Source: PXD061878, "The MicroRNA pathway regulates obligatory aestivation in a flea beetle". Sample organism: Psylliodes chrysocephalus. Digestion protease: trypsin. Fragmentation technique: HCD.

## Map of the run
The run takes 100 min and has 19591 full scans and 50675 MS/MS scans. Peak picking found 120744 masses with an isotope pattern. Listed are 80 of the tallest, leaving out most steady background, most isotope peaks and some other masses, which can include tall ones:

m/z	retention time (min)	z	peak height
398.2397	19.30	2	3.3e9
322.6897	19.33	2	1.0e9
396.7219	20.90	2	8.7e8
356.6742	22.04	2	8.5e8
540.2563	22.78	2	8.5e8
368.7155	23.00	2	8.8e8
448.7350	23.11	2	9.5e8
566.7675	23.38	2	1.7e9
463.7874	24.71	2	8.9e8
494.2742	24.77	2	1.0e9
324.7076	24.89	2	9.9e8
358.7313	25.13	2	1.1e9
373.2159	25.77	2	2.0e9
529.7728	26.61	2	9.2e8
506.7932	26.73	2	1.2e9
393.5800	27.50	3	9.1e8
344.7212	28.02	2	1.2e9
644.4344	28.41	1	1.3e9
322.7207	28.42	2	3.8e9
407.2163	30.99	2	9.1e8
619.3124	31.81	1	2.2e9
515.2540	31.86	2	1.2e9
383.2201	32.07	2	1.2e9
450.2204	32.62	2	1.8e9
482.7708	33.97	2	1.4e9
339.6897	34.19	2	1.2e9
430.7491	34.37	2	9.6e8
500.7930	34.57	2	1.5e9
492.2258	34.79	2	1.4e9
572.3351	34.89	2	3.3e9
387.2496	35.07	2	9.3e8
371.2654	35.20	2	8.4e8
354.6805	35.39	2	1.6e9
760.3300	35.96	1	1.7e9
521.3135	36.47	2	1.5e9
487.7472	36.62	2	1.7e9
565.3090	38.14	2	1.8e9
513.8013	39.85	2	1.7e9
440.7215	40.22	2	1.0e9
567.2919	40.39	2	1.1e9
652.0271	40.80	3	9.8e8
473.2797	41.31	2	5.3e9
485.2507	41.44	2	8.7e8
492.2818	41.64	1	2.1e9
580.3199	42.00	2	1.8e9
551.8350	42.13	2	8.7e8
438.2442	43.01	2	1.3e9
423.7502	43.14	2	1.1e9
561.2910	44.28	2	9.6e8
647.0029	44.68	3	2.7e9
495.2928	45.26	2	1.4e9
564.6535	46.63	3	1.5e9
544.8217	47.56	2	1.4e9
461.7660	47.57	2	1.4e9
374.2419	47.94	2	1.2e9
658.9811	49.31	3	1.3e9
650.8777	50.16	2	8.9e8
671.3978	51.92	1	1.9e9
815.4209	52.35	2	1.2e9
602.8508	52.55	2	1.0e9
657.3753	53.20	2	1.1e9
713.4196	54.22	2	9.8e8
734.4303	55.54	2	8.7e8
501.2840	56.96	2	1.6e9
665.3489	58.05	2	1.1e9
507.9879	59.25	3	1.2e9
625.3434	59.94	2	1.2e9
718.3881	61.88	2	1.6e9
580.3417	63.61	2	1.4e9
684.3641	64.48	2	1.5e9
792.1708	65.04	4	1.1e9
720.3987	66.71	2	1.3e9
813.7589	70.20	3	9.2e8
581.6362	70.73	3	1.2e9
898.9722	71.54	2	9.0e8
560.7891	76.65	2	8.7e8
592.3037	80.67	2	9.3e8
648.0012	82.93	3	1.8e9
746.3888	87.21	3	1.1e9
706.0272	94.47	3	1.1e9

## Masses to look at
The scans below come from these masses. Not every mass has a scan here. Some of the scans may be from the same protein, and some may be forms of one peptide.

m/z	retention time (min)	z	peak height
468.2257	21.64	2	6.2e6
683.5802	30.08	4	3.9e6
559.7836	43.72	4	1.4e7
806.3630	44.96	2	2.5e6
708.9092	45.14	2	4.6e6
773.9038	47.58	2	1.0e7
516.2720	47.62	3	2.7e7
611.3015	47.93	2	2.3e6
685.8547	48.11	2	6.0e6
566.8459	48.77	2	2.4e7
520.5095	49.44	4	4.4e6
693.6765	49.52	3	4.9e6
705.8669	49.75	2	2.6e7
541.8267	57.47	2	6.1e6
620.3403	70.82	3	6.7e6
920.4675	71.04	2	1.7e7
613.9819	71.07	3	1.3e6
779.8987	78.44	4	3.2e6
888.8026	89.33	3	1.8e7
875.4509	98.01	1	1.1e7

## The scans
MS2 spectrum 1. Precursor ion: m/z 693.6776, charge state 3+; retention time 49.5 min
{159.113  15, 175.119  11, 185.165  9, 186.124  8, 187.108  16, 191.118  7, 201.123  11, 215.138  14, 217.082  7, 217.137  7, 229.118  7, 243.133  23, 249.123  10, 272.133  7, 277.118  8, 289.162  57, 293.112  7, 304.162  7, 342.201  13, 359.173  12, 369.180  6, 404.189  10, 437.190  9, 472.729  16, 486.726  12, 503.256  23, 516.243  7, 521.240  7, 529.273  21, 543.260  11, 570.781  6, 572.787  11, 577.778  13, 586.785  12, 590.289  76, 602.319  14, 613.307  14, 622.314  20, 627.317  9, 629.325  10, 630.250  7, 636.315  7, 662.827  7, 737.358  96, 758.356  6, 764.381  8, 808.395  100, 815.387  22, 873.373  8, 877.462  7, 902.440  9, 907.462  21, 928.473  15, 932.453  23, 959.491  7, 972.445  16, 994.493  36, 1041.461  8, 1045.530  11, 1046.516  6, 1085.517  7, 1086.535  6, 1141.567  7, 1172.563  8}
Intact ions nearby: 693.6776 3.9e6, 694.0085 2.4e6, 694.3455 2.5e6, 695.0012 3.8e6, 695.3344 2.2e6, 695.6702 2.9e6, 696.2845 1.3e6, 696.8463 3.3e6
Sequences that fit:
#1 FEDHTKDVLSVAFSVDNR (confidence 0.99)
Fragment matches: 159.113 [internal SV-28], 175.119 [y1], 187.108 [internal SV], 201.123 [internal LS], 249.123 [a2], 272.133 [y2-17], 277.118 [b2], 289.162 [y2], 369.180 [y6(2+)], 404.189 [y3], 437.190 [b7(2+)], 486.726 [b8(2+)], 503.256 [y4], 543.260 [b9(2+)], 577.778 [b10-18(2+)], 586.785 [b10(2+)], 590.289 [y5], 627.317 [b11-18(2+)], 630.250 [b5], 636.315 [b11(2+)], 662.827 [b12-18(2+)], 737.358 [y6], 808.395 [y7], 873.373 [b7], 907.462 [y8], 972.445 [b8], 994.493 [y9], 1085.517 [b9], 1172.563 [b10]

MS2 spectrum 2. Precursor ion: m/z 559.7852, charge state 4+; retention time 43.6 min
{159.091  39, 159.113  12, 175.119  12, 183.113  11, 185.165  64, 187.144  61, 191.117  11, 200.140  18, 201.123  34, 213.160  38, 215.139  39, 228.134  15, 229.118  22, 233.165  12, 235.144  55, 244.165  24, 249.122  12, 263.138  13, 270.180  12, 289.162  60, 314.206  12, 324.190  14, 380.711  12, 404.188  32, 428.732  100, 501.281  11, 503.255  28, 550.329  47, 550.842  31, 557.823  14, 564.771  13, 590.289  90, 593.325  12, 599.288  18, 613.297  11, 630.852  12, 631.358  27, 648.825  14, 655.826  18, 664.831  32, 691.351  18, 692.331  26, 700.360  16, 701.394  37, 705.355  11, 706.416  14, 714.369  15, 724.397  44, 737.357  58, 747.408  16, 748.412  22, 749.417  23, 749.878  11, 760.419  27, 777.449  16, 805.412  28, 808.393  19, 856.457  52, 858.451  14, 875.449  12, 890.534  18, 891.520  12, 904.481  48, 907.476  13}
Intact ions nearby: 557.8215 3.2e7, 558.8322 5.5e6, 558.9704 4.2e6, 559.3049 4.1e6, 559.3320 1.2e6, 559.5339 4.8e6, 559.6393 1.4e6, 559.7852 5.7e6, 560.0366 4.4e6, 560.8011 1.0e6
Sequences that fit:
#1 RFEDHTKDVLSVAFSVDNR at M+1 (confidence 0.99)
Fragment matches: 175.119 [y1], 289.162 [y2], 404.188 [y3], 503.255 [y4], 564.771 [b9(2+)], 590.289 [y5], 655.826 [b11-18(2+)], 664.831 [b11(2+)], 705.355 [b12-18(2+)], 714.369 [b12(2+)], 737.357 [y6], 749.878 [b13(2+)], 808.393 [y7]

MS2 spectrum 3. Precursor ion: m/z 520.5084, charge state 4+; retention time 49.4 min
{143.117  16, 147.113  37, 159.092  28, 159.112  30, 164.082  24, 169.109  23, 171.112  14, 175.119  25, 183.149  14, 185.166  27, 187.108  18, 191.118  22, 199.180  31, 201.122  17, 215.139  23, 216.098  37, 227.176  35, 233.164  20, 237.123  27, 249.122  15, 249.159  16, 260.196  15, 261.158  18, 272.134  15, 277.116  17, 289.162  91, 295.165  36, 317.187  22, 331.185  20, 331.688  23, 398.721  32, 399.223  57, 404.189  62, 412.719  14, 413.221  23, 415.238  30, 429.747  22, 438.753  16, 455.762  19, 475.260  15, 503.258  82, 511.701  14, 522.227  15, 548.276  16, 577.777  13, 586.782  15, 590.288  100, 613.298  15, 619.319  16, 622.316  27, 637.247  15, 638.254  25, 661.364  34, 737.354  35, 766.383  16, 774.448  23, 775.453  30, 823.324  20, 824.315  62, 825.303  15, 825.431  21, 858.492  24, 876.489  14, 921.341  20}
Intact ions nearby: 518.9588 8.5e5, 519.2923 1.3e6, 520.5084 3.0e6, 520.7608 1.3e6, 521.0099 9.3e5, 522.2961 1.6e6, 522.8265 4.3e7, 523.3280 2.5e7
Same neutral mass as scan 1, in a different charge state and at about the same time. The peaks in common include that scan's b2, b10(2+), y1, y2, y3, y4, y5 and y6.
Sequences that fit:
#1 FEDHTKDVLSVAFSVDNR (confidence 0.90)
Fragment matches: 175.119 [y1], 249.122 [a2], 272.134 [y2-17], 277.116 [b2], 289.162 [y2], 404.189 [y3], 503.258 [y4], 577.777 [b10-18(2+)], 586.782 [b10(2+)], 590.288 [y5], 737.354 [y6]

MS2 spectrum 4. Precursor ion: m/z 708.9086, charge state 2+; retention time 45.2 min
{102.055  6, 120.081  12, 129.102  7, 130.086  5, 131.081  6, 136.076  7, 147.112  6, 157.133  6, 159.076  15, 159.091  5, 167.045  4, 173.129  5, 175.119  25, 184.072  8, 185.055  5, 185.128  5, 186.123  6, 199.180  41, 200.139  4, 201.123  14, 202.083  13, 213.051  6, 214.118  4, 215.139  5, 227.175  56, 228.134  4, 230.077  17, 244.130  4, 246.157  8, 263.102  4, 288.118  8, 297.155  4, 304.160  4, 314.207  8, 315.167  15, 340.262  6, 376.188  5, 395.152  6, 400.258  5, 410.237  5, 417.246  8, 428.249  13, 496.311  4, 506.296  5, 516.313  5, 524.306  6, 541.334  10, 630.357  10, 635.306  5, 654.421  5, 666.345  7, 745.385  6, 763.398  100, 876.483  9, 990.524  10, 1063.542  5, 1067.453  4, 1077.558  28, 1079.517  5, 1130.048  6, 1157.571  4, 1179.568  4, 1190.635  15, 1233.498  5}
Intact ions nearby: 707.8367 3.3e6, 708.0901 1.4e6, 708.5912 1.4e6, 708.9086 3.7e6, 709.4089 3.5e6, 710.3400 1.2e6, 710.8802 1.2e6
Sequences that fit:
#1 ILISNLPPTASYK (confidence 0.99)
Fragment matches: 129.102 [y1-18], 130.086 [y1-17], 131.081 [internal AS-28], 136.076 [imm. Y], 147.112 [y1], 159.076 [internal AS], 173.129 [internal IS-28], 184.072 [internal SN-18], 199.180 [a2], 200.139 [internal NL-28], 201.123 [internal IS], 202.083 [internal SN], 227.175 [b2], 228.134 [internal NL], 297.155 [internal ISN-18], 314.207 [internal LIS], 315.167 [internal ISN], 340.262 [b3], 428.249 [internal LISN], 524.306 [b5-17], 541.334 [b5], 654.421 [b6], 666.345 [y6], 745.385 [y7-18], 763.398 [y7], 876.483 [y8], 990.524 [y9], 1077.558 [y10], 1190.635 [y11]

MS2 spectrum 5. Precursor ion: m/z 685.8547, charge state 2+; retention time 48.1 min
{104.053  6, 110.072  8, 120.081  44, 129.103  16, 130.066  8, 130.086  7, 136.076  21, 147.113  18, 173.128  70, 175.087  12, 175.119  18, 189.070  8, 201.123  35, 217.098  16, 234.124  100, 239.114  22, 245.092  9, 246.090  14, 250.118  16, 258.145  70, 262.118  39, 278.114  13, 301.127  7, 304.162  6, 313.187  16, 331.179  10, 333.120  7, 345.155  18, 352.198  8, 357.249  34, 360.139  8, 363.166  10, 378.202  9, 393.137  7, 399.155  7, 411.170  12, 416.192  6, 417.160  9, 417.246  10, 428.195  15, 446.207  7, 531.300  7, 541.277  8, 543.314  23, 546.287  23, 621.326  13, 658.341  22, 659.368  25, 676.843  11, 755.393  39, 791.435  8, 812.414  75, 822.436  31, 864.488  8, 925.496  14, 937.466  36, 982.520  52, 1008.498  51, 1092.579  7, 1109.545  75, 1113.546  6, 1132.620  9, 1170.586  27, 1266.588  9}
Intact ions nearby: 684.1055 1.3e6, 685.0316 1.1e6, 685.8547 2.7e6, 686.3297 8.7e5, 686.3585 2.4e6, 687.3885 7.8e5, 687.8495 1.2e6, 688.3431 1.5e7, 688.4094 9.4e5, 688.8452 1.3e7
Sequences that fit:
#1 SLGMGLGPN[+0.9840]GEPLK (confidence 0.99)
Fragment matches: 104.053 [imm. M], 129.103 [y1-18], 130.086 [y1-17], 147.113 [y1], 173.128 [a2], 189.070 [internal GM], 201.123 [b2], 246.090 [internal GMG], 258.145 [b3], 357.249 [y3], 378.202 [y7(2+)], 428.195 [b5-18], 446.207 [b5], 541.277 [b6-18], 543.314 [y5], 658.341 [y6], 676.843 [p-18(2+)], 755.393 [y7], 812.414 [y8], 925.496 [y9], 982.520 [y10], 1170.586 [y12]

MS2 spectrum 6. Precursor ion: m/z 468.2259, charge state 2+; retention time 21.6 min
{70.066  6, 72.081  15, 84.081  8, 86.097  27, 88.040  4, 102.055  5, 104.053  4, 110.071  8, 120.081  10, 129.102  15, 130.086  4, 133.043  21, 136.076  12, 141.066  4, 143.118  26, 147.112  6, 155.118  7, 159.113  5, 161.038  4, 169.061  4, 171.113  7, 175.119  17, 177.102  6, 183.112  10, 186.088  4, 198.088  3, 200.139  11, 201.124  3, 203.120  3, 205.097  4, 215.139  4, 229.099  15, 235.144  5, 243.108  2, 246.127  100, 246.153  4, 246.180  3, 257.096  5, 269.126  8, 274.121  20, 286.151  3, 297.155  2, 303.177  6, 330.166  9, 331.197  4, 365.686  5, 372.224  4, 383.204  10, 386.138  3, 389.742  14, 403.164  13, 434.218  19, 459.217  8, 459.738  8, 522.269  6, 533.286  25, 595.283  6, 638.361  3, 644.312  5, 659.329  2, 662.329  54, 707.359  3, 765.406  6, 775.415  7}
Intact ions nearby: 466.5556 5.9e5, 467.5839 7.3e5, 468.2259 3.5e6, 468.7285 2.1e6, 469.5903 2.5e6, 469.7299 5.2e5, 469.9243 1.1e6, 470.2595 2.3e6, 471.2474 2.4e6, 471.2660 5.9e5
Sequences that fit:
#1 C[+57.0215]LEVMQR (confidence 0.99)
Fragment matches: 72.081 [imm. V], 86.097 [imm. L/I], 102.055 [imm. E], 104.053 [imm. M], 133.043 [a1], 175.119 [y1], 246.127 [a2], 274.121 [b2], 286.151 [y2-17], 303.177 [y2], 403.164 [b3], 434.218 [y3], 459.217 [p-18(2+)], 533.286 [y4], 644.312 [y5-18], 662.329 [y5], 775.415 [y6]

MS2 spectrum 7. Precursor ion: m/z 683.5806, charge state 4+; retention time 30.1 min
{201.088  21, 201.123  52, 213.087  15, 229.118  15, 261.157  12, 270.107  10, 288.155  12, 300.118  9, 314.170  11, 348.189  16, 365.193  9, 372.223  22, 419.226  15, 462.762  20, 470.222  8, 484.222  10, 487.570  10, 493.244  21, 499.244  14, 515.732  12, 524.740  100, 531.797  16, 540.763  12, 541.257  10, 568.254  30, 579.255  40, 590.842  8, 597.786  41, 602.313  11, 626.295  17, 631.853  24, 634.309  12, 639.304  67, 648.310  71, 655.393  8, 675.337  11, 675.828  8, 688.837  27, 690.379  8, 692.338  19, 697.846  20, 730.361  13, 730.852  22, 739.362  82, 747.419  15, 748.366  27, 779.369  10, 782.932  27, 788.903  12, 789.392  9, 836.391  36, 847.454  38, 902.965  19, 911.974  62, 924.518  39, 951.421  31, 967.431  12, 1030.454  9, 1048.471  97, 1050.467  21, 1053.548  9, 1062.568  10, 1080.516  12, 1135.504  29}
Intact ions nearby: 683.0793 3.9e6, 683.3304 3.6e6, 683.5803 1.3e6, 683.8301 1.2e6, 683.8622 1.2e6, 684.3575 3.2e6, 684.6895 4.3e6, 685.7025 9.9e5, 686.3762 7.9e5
Sequences that fit:
#1 INHSGHTGYLNTVTVSPDGSLC[+57.0215]ASGGK at M+2 (confidence 0.99)
Fragment matches: 201.123 [internal TV], 213.087 [internal PD], 261.157 [y3], 270.107 [internal PDG], 288.155 [internal TVS], 300.118 [internal SPD], 348.189 [y4], 365.193 [b3], 419.226 [y5], 470.222 [internal PDGSL], 484.222 [b9(2+)], 499.244 [b14(3+)], 515.732 [y11-18(2+)], 524.740 [y11(2+)], 540.763 [b10(2+)], 568.254 [y12(2+)], 579.255 [y6], 597.786 [b11(2+)], 626.295 [y25(4+)], 639.304 [b12-18(2+)], 648.310 [b12(2+)], 688.837 [b13-18(2+)], 692.338 [y7], 697.846 [b13(2+)], 739.362 [b14-18(2+)], 748.366 [b14(2+)], 779.369 [y8], 788.903 [b15-18(2+)], 789.392 [b15-17(2+)], 836.391 [y9], 951.421 [y10], 967.431 [b9], 1030.454 [y11-18], 1048.471 [y11], 1080.516 [b10], 1135.504 [y12]

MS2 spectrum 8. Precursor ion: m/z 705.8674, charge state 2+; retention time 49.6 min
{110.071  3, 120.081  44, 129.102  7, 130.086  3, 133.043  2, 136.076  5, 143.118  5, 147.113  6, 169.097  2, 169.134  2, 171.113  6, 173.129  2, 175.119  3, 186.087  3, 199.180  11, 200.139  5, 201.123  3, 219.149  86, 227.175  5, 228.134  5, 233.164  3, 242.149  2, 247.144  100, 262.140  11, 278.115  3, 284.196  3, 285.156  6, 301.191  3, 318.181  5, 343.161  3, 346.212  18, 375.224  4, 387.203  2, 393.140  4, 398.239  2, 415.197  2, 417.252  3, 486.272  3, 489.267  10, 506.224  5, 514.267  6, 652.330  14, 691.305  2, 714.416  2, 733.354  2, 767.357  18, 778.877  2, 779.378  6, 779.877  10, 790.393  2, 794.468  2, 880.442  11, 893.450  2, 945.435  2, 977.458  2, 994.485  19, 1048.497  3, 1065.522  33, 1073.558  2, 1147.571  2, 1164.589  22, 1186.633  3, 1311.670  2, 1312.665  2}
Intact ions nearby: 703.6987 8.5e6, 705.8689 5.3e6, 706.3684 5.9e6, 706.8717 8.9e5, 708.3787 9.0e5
Sequences that fit:
#1 VFVANLDYNIDK (confidence 0.99)
Fragment matches: 120.081 [imm. F], 129.102 [y1-18], 130.086 [y1-17], 136.076 [imm. Y], 143.118 [internal VA-28], 147.113 [y1], 171.113 [internal VA], 186.087 [internal AN], 200.139 [internal NL-28], 219.149 [a2], 228.134 [internal NL], 247.144 [b2], 262.140 [y2], 278.115 [internal YN], 285.156 [internal VAN], 318.181 [internal FVA], 343.161 [internal NLD], 346.212 [b3], 375.224 [y3], 393.140 [internal DYN], 398.239 [internal VANL], 417.252 [b4], 489.267 [y4], 506.224 [internal NLDY], 514.267 [b5-17], 652.330 [y5], 767.357 [y6], 880.442 [y7], 977.458 [y8-17], 994.485 [y8], 1048.497 [y9-17], 1065.522 [y9], 1147.571 [y10-17], 1164.589 [y10], 1311.670 [y11], 1312.665 [y11 iso1]

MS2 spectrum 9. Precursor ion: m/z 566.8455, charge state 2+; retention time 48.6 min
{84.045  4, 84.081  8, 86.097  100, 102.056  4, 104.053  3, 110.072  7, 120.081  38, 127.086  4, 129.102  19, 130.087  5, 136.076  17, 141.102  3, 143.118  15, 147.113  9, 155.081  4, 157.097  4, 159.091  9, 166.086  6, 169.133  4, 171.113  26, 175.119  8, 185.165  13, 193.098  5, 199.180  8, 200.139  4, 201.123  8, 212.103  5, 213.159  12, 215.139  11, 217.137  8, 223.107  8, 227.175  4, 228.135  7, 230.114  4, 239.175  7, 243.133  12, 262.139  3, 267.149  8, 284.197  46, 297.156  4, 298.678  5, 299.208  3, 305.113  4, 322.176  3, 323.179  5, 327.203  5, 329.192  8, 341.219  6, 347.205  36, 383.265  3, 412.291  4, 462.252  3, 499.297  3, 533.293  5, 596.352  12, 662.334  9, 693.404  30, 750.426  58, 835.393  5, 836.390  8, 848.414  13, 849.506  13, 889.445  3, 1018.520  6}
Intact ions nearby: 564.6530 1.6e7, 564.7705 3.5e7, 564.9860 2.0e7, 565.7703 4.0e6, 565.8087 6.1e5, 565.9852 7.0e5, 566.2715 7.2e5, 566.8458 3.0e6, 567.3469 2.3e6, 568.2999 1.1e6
Sequences that fit:
#1 GILVGPPGLPGR (confidence 0.99)
Fragment matches: 86.097 [imm. L/I], 127.086 [internal GP-28], 129.102 [internal VG-28], 143.118 [a2], 155.081 [internal GP], 157.097 [internal VG], 171.113 [b2], 175.119 [y1], 185.165 [internal LV-28], 199.180 [internal IL-28], 213.159 [internal LV], 227.175 [internal IL], 284.197 [b3], 298.678 [y6(2+)], 329.192 [y3], 347.205 [y7(2+)], 383.265 [b4], 499.297 [y5], 596.352 [y6], 693.404 [y7], 750.426 [y8]

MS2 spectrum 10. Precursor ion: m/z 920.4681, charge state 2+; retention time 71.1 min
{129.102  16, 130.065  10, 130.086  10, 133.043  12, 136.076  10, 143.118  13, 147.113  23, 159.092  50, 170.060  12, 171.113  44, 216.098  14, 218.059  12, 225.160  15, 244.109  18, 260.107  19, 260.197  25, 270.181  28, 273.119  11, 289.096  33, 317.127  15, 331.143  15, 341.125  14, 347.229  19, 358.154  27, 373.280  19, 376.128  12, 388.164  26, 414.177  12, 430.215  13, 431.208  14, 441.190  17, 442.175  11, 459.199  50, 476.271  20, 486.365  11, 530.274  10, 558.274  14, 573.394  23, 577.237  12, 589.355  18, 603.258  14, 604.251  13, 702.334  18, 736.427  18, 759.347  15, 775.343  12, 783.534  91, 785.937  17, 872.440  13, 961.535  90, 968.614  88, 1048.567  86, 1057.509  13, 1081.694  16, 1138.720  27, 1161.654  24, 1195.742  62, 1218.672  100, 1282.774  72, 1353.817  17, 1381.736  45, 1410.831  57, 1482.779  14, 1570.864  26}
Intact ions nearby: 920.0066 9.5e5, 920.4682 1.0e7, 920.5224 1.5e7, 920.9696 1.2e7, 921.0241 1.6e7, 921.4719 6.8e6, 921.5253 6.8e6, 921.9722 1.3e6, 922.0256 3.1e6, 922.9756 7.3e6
Sequences that fit:
#1 WGNTYGLSPQFLESLK (confidence 0.99)
Fragment matches: 129.102 [y1-18], 130.086 [y1-17], 136.076 [imm. Y], 147.113 [y1], 159.092 [imm. W], 216.098 [internal NT], 244.109 [b2], 260.197 [y2], 273.119 [internal GNT], 341.125 [b3-17], 347.229 [y3], 358.154 [b3], 441.190 [b4-18], 442.175 [b4-17], 459.199 [b4], 476.271 [y4], 589.355 [y5], 604.251 [b5-18], 736.427 [y6], 775.343 [b7-17], 961.535 [y8], 1048.567 [y9], 1161.654 [y10], 1218.672 [y11], 1381.736 [y12], 1482.779 [y13]
Probable second peptide in the scan: VAVC[+57.0215]GASGGIGQPLSLLLK/2 at m/z 920.52, with 171.113 [b2], 270.181 [b3], 373.280 [y3], 430.215 [b4], 486.365 [y4], 558.274 [b6], 573.394 [y5], 759.347 [b9], 783.534 [y7], 968.614 [y9], 1057.509 [b12], 1081.694 [y10], 1138.720 [y11], 1195.742 [y12], 1282.774 [y13], 1353.817 [y14], 1410.831 [y15], 1570.864 [y16]

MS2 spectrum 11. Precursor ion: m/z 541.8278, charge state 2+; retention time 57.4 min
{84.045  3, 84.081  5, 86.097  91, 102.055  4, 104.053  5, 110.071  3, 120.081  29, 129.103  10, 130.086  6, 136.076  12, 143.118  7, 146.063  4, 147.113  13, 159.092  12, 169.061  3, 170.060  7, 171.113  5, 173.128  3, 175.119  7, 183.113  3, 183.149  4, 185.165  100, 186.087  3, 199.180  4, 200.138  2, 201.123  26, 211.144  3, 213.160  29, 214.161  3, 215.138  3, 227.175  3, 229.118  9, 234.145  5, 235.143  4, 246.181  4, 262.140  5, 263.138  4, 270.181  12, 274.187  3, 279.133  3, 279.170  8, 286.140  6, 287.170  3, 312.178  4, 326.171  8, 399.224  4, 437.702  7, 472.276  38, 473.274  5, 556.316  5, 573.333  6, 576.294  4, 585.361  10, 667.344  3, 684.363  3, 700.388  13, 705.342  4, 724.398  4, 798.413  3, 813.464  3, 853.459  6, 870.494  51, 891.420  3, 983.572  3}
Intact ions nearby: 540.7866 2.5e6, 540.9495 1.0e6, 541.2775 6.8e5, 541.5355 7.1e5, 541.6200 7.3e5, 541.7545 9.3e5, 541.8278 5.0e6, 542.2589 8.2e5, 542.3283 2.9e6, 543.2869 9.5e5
Sequences that fit:
#1 VIGIDLPLDK (confidence 0.99)
Fragment matches: 84.081 [imm. K-17], 86.097 [imm. L/I], 129.103 [y1-18], 130.086 [y1-17], 143.118 [internal IG-28], 147.113 [y1], 171.113 [internal IG], 183.149 [internal LP-28], 185.165 [a2], 201.123 [internal ID-28], 211.144 [internal LP], 213.160 [b2], 214.161 [b2 iso1], 229.118 [internal ID], 262.140 [y2], 270.181 [b3], 286.140 [internal GID], 326.171 [internal DLP], 399.224 [internal IGID], 472.276 [y4], 585.361 [y5], 700.388 [y6], 813.464 [y7], 853.459 [y8-17], 870.494 [y8], 983.572 [y9]

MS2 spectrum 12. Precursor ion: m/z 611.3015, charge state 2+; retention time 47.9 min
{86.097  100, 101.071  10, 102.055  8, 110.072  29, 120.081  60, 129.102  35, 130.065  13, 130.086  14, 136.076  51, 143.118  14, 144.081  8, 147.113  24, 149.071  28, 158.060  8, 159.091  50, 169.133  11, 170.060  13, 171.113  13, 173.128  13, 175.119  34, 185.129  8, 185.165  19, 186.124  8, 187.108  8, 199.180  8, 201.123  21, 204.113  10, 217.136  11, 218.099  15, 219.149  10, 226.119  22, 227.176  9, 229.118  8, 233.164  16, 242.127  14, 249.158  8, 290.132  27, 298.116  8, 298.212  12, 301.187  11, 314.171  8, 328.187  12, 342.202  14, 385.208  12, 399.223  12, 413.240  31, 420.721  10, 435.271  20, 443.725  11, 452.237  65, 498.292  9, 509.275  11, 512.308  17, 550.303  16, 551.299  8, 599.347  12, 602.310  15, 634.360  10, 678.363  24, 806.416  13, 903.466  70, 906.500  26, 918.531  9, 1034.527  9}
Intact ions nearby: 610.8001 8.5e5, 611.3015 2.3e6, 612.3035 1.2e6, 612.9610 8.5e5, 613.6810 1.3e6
Sequences that fit:
#1 WMPQQDIFR at M+1 (confidence 0.99)
Fragment matches: 86.097 [imm. L/I], 101.071 [imm. Q], 120.081 [imm. F], 159.091 [imm. W], 175.119 [y1], 201.123 [internal DI-28], 226.119 [internal PQ], 229.118 [internal DI], 290.132 [a2], 435.271 [y3], 443.725 [y7-17(2+)], 452.237 [y7(2+)], 550.303 [y4], 678.363 [y5], 806.416 [y6], 903.466 [y7]

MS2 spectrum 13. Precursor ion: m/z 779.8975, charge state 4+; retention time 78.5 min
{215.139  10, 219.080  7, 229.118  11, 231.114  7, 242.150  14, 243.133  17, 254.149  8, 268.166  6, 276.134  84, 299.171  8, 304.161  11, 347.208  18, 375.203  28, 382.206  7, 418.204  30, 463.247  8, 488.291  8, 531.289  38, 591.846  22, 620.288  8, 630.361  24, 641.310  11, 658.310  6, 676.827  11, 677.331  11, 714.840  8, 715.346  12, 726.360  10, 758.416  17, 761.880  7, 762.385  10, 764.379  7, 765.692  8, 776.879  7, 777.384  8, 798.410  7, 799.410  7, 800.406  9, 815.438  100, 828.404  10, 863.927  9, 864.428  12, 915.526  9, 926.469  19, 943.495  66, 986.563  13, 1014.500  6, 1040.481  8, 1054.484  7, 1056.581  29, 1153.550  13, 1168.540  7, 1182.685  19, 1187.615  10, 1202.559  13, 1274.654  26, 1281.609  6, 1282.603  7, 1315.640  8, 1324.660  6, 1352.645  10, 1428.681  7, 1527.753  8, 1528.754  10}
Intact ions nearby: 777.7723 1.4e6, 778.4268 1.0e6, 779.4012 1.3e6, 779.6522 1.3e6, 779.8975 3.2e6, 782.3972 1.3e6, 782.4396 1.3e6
Sequences that fit:
#1 GFAVIEYDHPVEAVQAISMLQGQVLNER at M+3 (confidence 0.95)
Fragment matches: 215.139 [internal IE-28], 219.080 [internal SM], 229.118 [internal VE], 242.150 [internal LQ], 243.133 [internal IE], 276.134 [b3], 299.171 [internal AVQ], 304.161 [y2], 347.208 [a4], 375.203 [b4], 418.204 [y3], 463.247 [y8-18(2+)], 488.291 [b5], 531.289 [y4], 630.361 [y5], 714.840 [b13(2+)], 715.346 [b13(2+) iso1], 758.416 [y6], 762.385 [b7-18], 764.379 [b14(2+)], 798.410 [y7-17], 799.410 [y7-17 iso1], 800.406 [y7-17 iso2], 815.438 [y7], 828.404 [b15(2+)], 863.927 [b16(2+)], 864.428 [b16(2+) iso1], 926.469 [y8-17], 943.495 [y8], 1056.581 [y9], 1187.615 [y10], 1274.654 [y11], 1428.681 [b13], 1527.753 [b14], 1528.754 [b14 iso1]

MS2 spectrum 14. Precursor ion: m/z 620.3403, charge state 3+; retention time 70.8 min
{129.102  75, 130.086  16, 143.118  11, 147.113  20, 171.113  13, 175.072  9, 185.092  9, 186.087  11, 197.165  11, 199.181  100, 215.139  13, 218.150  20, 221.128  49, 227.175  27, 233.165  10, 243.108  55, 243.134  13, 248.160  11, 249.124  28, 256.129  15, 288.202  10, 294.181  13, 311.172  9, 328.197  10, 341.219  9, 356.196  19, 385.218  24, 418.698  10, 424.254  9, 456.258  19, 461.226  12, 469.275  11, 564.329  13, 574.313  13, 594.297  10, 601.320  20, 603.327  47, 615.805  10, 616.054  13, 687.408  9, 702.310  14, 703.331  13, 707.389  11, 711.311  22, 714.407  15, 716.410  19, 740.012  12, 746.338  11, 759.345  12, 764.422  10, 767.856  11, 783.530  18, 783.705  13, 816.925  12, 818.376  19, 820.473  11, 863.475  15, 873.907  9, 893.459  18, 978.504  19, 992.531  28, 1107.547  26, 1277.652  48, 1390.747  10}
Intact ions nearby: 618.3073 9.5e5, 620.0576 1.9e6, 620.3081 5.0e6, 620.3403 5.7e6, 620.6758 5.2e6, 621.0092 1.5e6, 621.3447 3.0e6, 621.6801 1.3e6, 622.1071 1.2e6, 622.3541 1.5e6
Sequences that fit:
#1 LLGGQIGLEDFIFAHTK (confidence 0.99)
Fragment matches: 129.102 [y1-18], 130.086 [y1-17], 147.113 [y1], 199.181 [a2], 227.175 [b2], 243.108 [internal GGQ], 248.160 [y2], 341.219 [b4], 356.196 [internal LGGQ], 385.218 [y3], 456.258 [y4], 469.275 [b5], 603.327 [y5], 716.410 [y6], 816.925 [y15(2+)], 863.475 [y7], 978.504 [y8], 1107.547 [y9], 1277.652 [y11], 1390.747 [y12]

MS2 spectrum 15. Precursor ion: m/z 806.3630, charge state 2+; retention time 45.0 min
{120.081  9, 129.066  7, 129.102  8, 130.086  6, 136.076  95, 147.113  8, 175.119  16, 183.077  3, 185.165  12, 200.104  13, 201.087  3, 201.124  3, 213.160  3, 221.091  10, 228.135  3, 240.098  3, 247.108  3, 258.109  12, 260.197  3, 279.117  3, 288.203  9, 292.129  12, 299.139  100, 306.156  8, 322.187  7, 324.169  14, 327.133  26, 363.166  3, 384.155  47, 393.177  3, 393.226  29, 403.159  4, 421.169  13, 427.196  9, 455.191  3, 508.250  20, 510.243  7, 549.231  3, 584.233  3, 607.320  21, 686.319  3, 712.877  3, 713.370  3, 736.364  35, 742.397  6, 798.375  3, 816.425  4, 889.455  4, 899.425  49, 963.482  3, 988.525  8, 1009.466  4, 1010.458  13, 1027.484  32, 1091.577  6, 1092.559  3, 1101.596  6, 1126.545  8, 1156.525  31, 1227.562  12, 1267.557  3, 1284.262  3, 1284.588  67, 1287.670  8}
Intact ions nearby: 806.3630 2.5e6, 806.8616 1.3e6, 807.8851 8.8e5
Sequences that fit:
#1 YYGAEQYEVDAFR at M+1 (confidence 0.99)
Fragment matches: 120.081 [imm. F], 129.066 [internal GA], 136.076 [imm. Y], 175.119 [y1], 183.077 [internal AE-18], 201.087 [internal AE], 221.091 [internal YG], 240.098 [internal EQ-18], 258.109 [internal EQ], 292.129 [internal QY], 299.139 [a2], 322.187 [y2], 327.133 [b2], 384.155 [b3], 393.226 [y3], 403.159 [internal EQY-18], 421.169 [internal EQY], 427.196 [a4], 455.191 [b4], 508.250 [y4], 584.233 [b5], 607.320 [y5], 736.364 [y6], 899.425 [y7], 1009.466 [y8-18], 1010.458 [y8-17], 1027.484 [y8], 1156.525 [y9], 1227.562 [y10], 1267.557 [y11-17], 1284.588 [y11]

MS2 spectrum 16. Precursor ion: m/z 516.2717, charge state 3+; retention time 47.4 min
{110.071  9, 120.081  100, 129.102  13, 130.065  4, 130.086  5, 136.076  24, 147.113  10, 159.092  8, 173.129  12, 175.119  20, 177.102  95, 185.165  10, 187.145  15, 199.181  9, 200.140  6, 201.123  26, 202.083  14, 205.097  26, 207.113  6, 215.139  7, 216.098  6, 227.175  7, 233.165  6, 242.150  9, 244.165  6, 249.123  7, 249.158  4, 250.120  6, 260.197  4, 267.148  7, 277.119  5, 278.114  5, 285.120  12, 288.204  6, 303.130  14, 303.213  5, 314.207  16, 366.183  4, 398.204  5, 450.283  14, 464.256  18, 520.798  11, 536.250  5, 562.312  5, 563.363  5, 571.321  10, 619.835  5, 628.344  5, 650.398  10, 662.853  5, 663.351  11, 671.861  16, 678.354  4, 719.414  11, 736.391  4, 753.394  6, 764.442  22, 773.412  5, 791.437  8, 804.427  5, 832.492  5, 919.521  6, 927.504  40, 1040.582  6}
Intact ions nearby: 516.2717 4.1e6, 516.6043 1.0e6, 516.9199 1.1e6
Sequences that fit:
#1 GFSNTIYNSIFKR (confidence 0.99)
Fragment matches: 120.081 [imm. F], 136.076 [imm. Y], 173.129 [internal SI-28], 175.119 [y1], 177.102 [a2], 187.145 [internal TI-28], 201.123 [internal SI], 202.083 [internal SN], 205.097 [b2], 215.139 [internal TI], 216.098 [internal NT], 250.120 [internal YN-28], 278.114 [internal YN], 285.120 [internal SNT-18], 303.130 [internal SNT], 303.213 [y2], 450.283 [y3], 464.256 [y7(2+)], 520.798 [y8(2+)], 562.312 [y9-18(2+)], 563.363 [y4], 571.321 [y9(2+)], 619.835 [y10-17(2+)], 628.344 [y10(2+)], 650.398 [y5], 662.853 [y11-18(2+)], 663.351 [y11-17(2+)], 671.861 [y11(2+)], 736.391 [y12-18(2+)], 764.442 [y6], 927.504 [y7], 1040.582 [y8]

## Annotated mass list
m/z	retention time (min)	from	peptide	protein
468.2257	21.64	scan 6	C[+57.0215]LEVMQR	RRM domain-containing protein (A0A9P0D3M1)
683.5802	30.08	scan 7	INHSGHTGYLNTVTVSPDGSLC[+57.0215]ASGGK at M+2	Small ribosomal subunit protein RACK1 (A0A9P0D1D7)
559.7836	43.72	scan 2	RFEDHTKDVLSVAFSVDNR at M+1	Small ribosomal subunit protein RACK1 (A0A9P0D1D7)
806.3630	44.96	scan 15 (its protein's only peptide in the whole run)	YYGAEQYEVDAFR at M+1	ATP-binding cassette sub-family B member 6 (A0A9P0D4Y1) (rests on one peptide)
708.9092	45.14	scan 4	ILISNLPPTASYK	RRM domain-containing protein (A0A9P0D3M1)
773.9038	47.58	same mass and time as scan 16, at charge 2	GFSNTIYNSIFKR	Complex III subunit 9 (A0A9P0D172)
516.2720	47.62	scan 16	GFSNTIYNSIFKR	Complex III subunit 9 (A0A9P0D172)
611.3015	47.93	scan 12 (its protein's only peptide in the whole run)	WMPQQDIFR at M+1	Glucuronosyltransferase (A0A9P0GKN7) (rests on one peptide)
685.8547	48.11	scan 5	SLGMGLGPN[+0.9840]GEPLK	RRM domain-containing protein (A0A9P0D3M1)
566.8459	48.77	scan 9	GILVGPPGLPGR	Uncharacterized protein (A0A9P0GFZ1)
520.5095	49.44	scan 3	FEDHTKDVLSVAFSVDNR	Small ribosomal subunit protein RACK1 (A0A9P0D1D7)
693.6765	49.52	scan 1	FEDHTKDVLSVAFSVDNR	Small ribosomal subunit protein RACK1 (A0A9P0D1D7)
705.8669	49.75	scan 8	VFVANLDYNIDK	RRM domain-containing protein (A0A9P0D3M1)
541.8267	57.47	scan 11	VIGIDLPLDK	RRM domain-containing protein (A0A9P0D3M1)
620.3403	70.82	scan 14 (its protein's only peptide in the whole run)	LLGGQIGLEDFIFAHTK	PDZ domain-containing protein (A0A9P0DBZ0) (rests on one peptide)
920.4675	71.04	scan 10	WGNTYGLSPQFLESLK	RRM domain-containing protein (A0A9P0D3M1)
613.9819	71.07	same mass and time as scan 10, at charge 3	WGNTYGLSPQFLESLK	RRM domain-containing protein (A0A9P0D3M1)
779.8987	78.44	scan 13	GFAVIEYDHPVEAVQAISMLQGQVLNER at M+3	RRM domain-containing protein (A0A9P0D3M1)
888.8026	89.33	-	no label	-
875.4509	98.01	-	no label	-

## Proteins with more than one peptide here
- Scans 1, 2, 3 and 7: 3 peptides of Small ribosomal subunit protein RACK1 (PSYICH_LOCUS9786, A0A9P0D1D7). These scans cover residues 100-118 and 186-212 of its 317 residues.
- Scans 4, 5, 6, 8, 10, 11 and 13: 7 peptides of RRM domain-containing protein (PSYICH_LOCUS10482, A0A9P0D3M1). These scans cover residues 107-113, 175-190, 199-210, 223-232, 238-265, 286-299 and 487-499 of its 555 residues.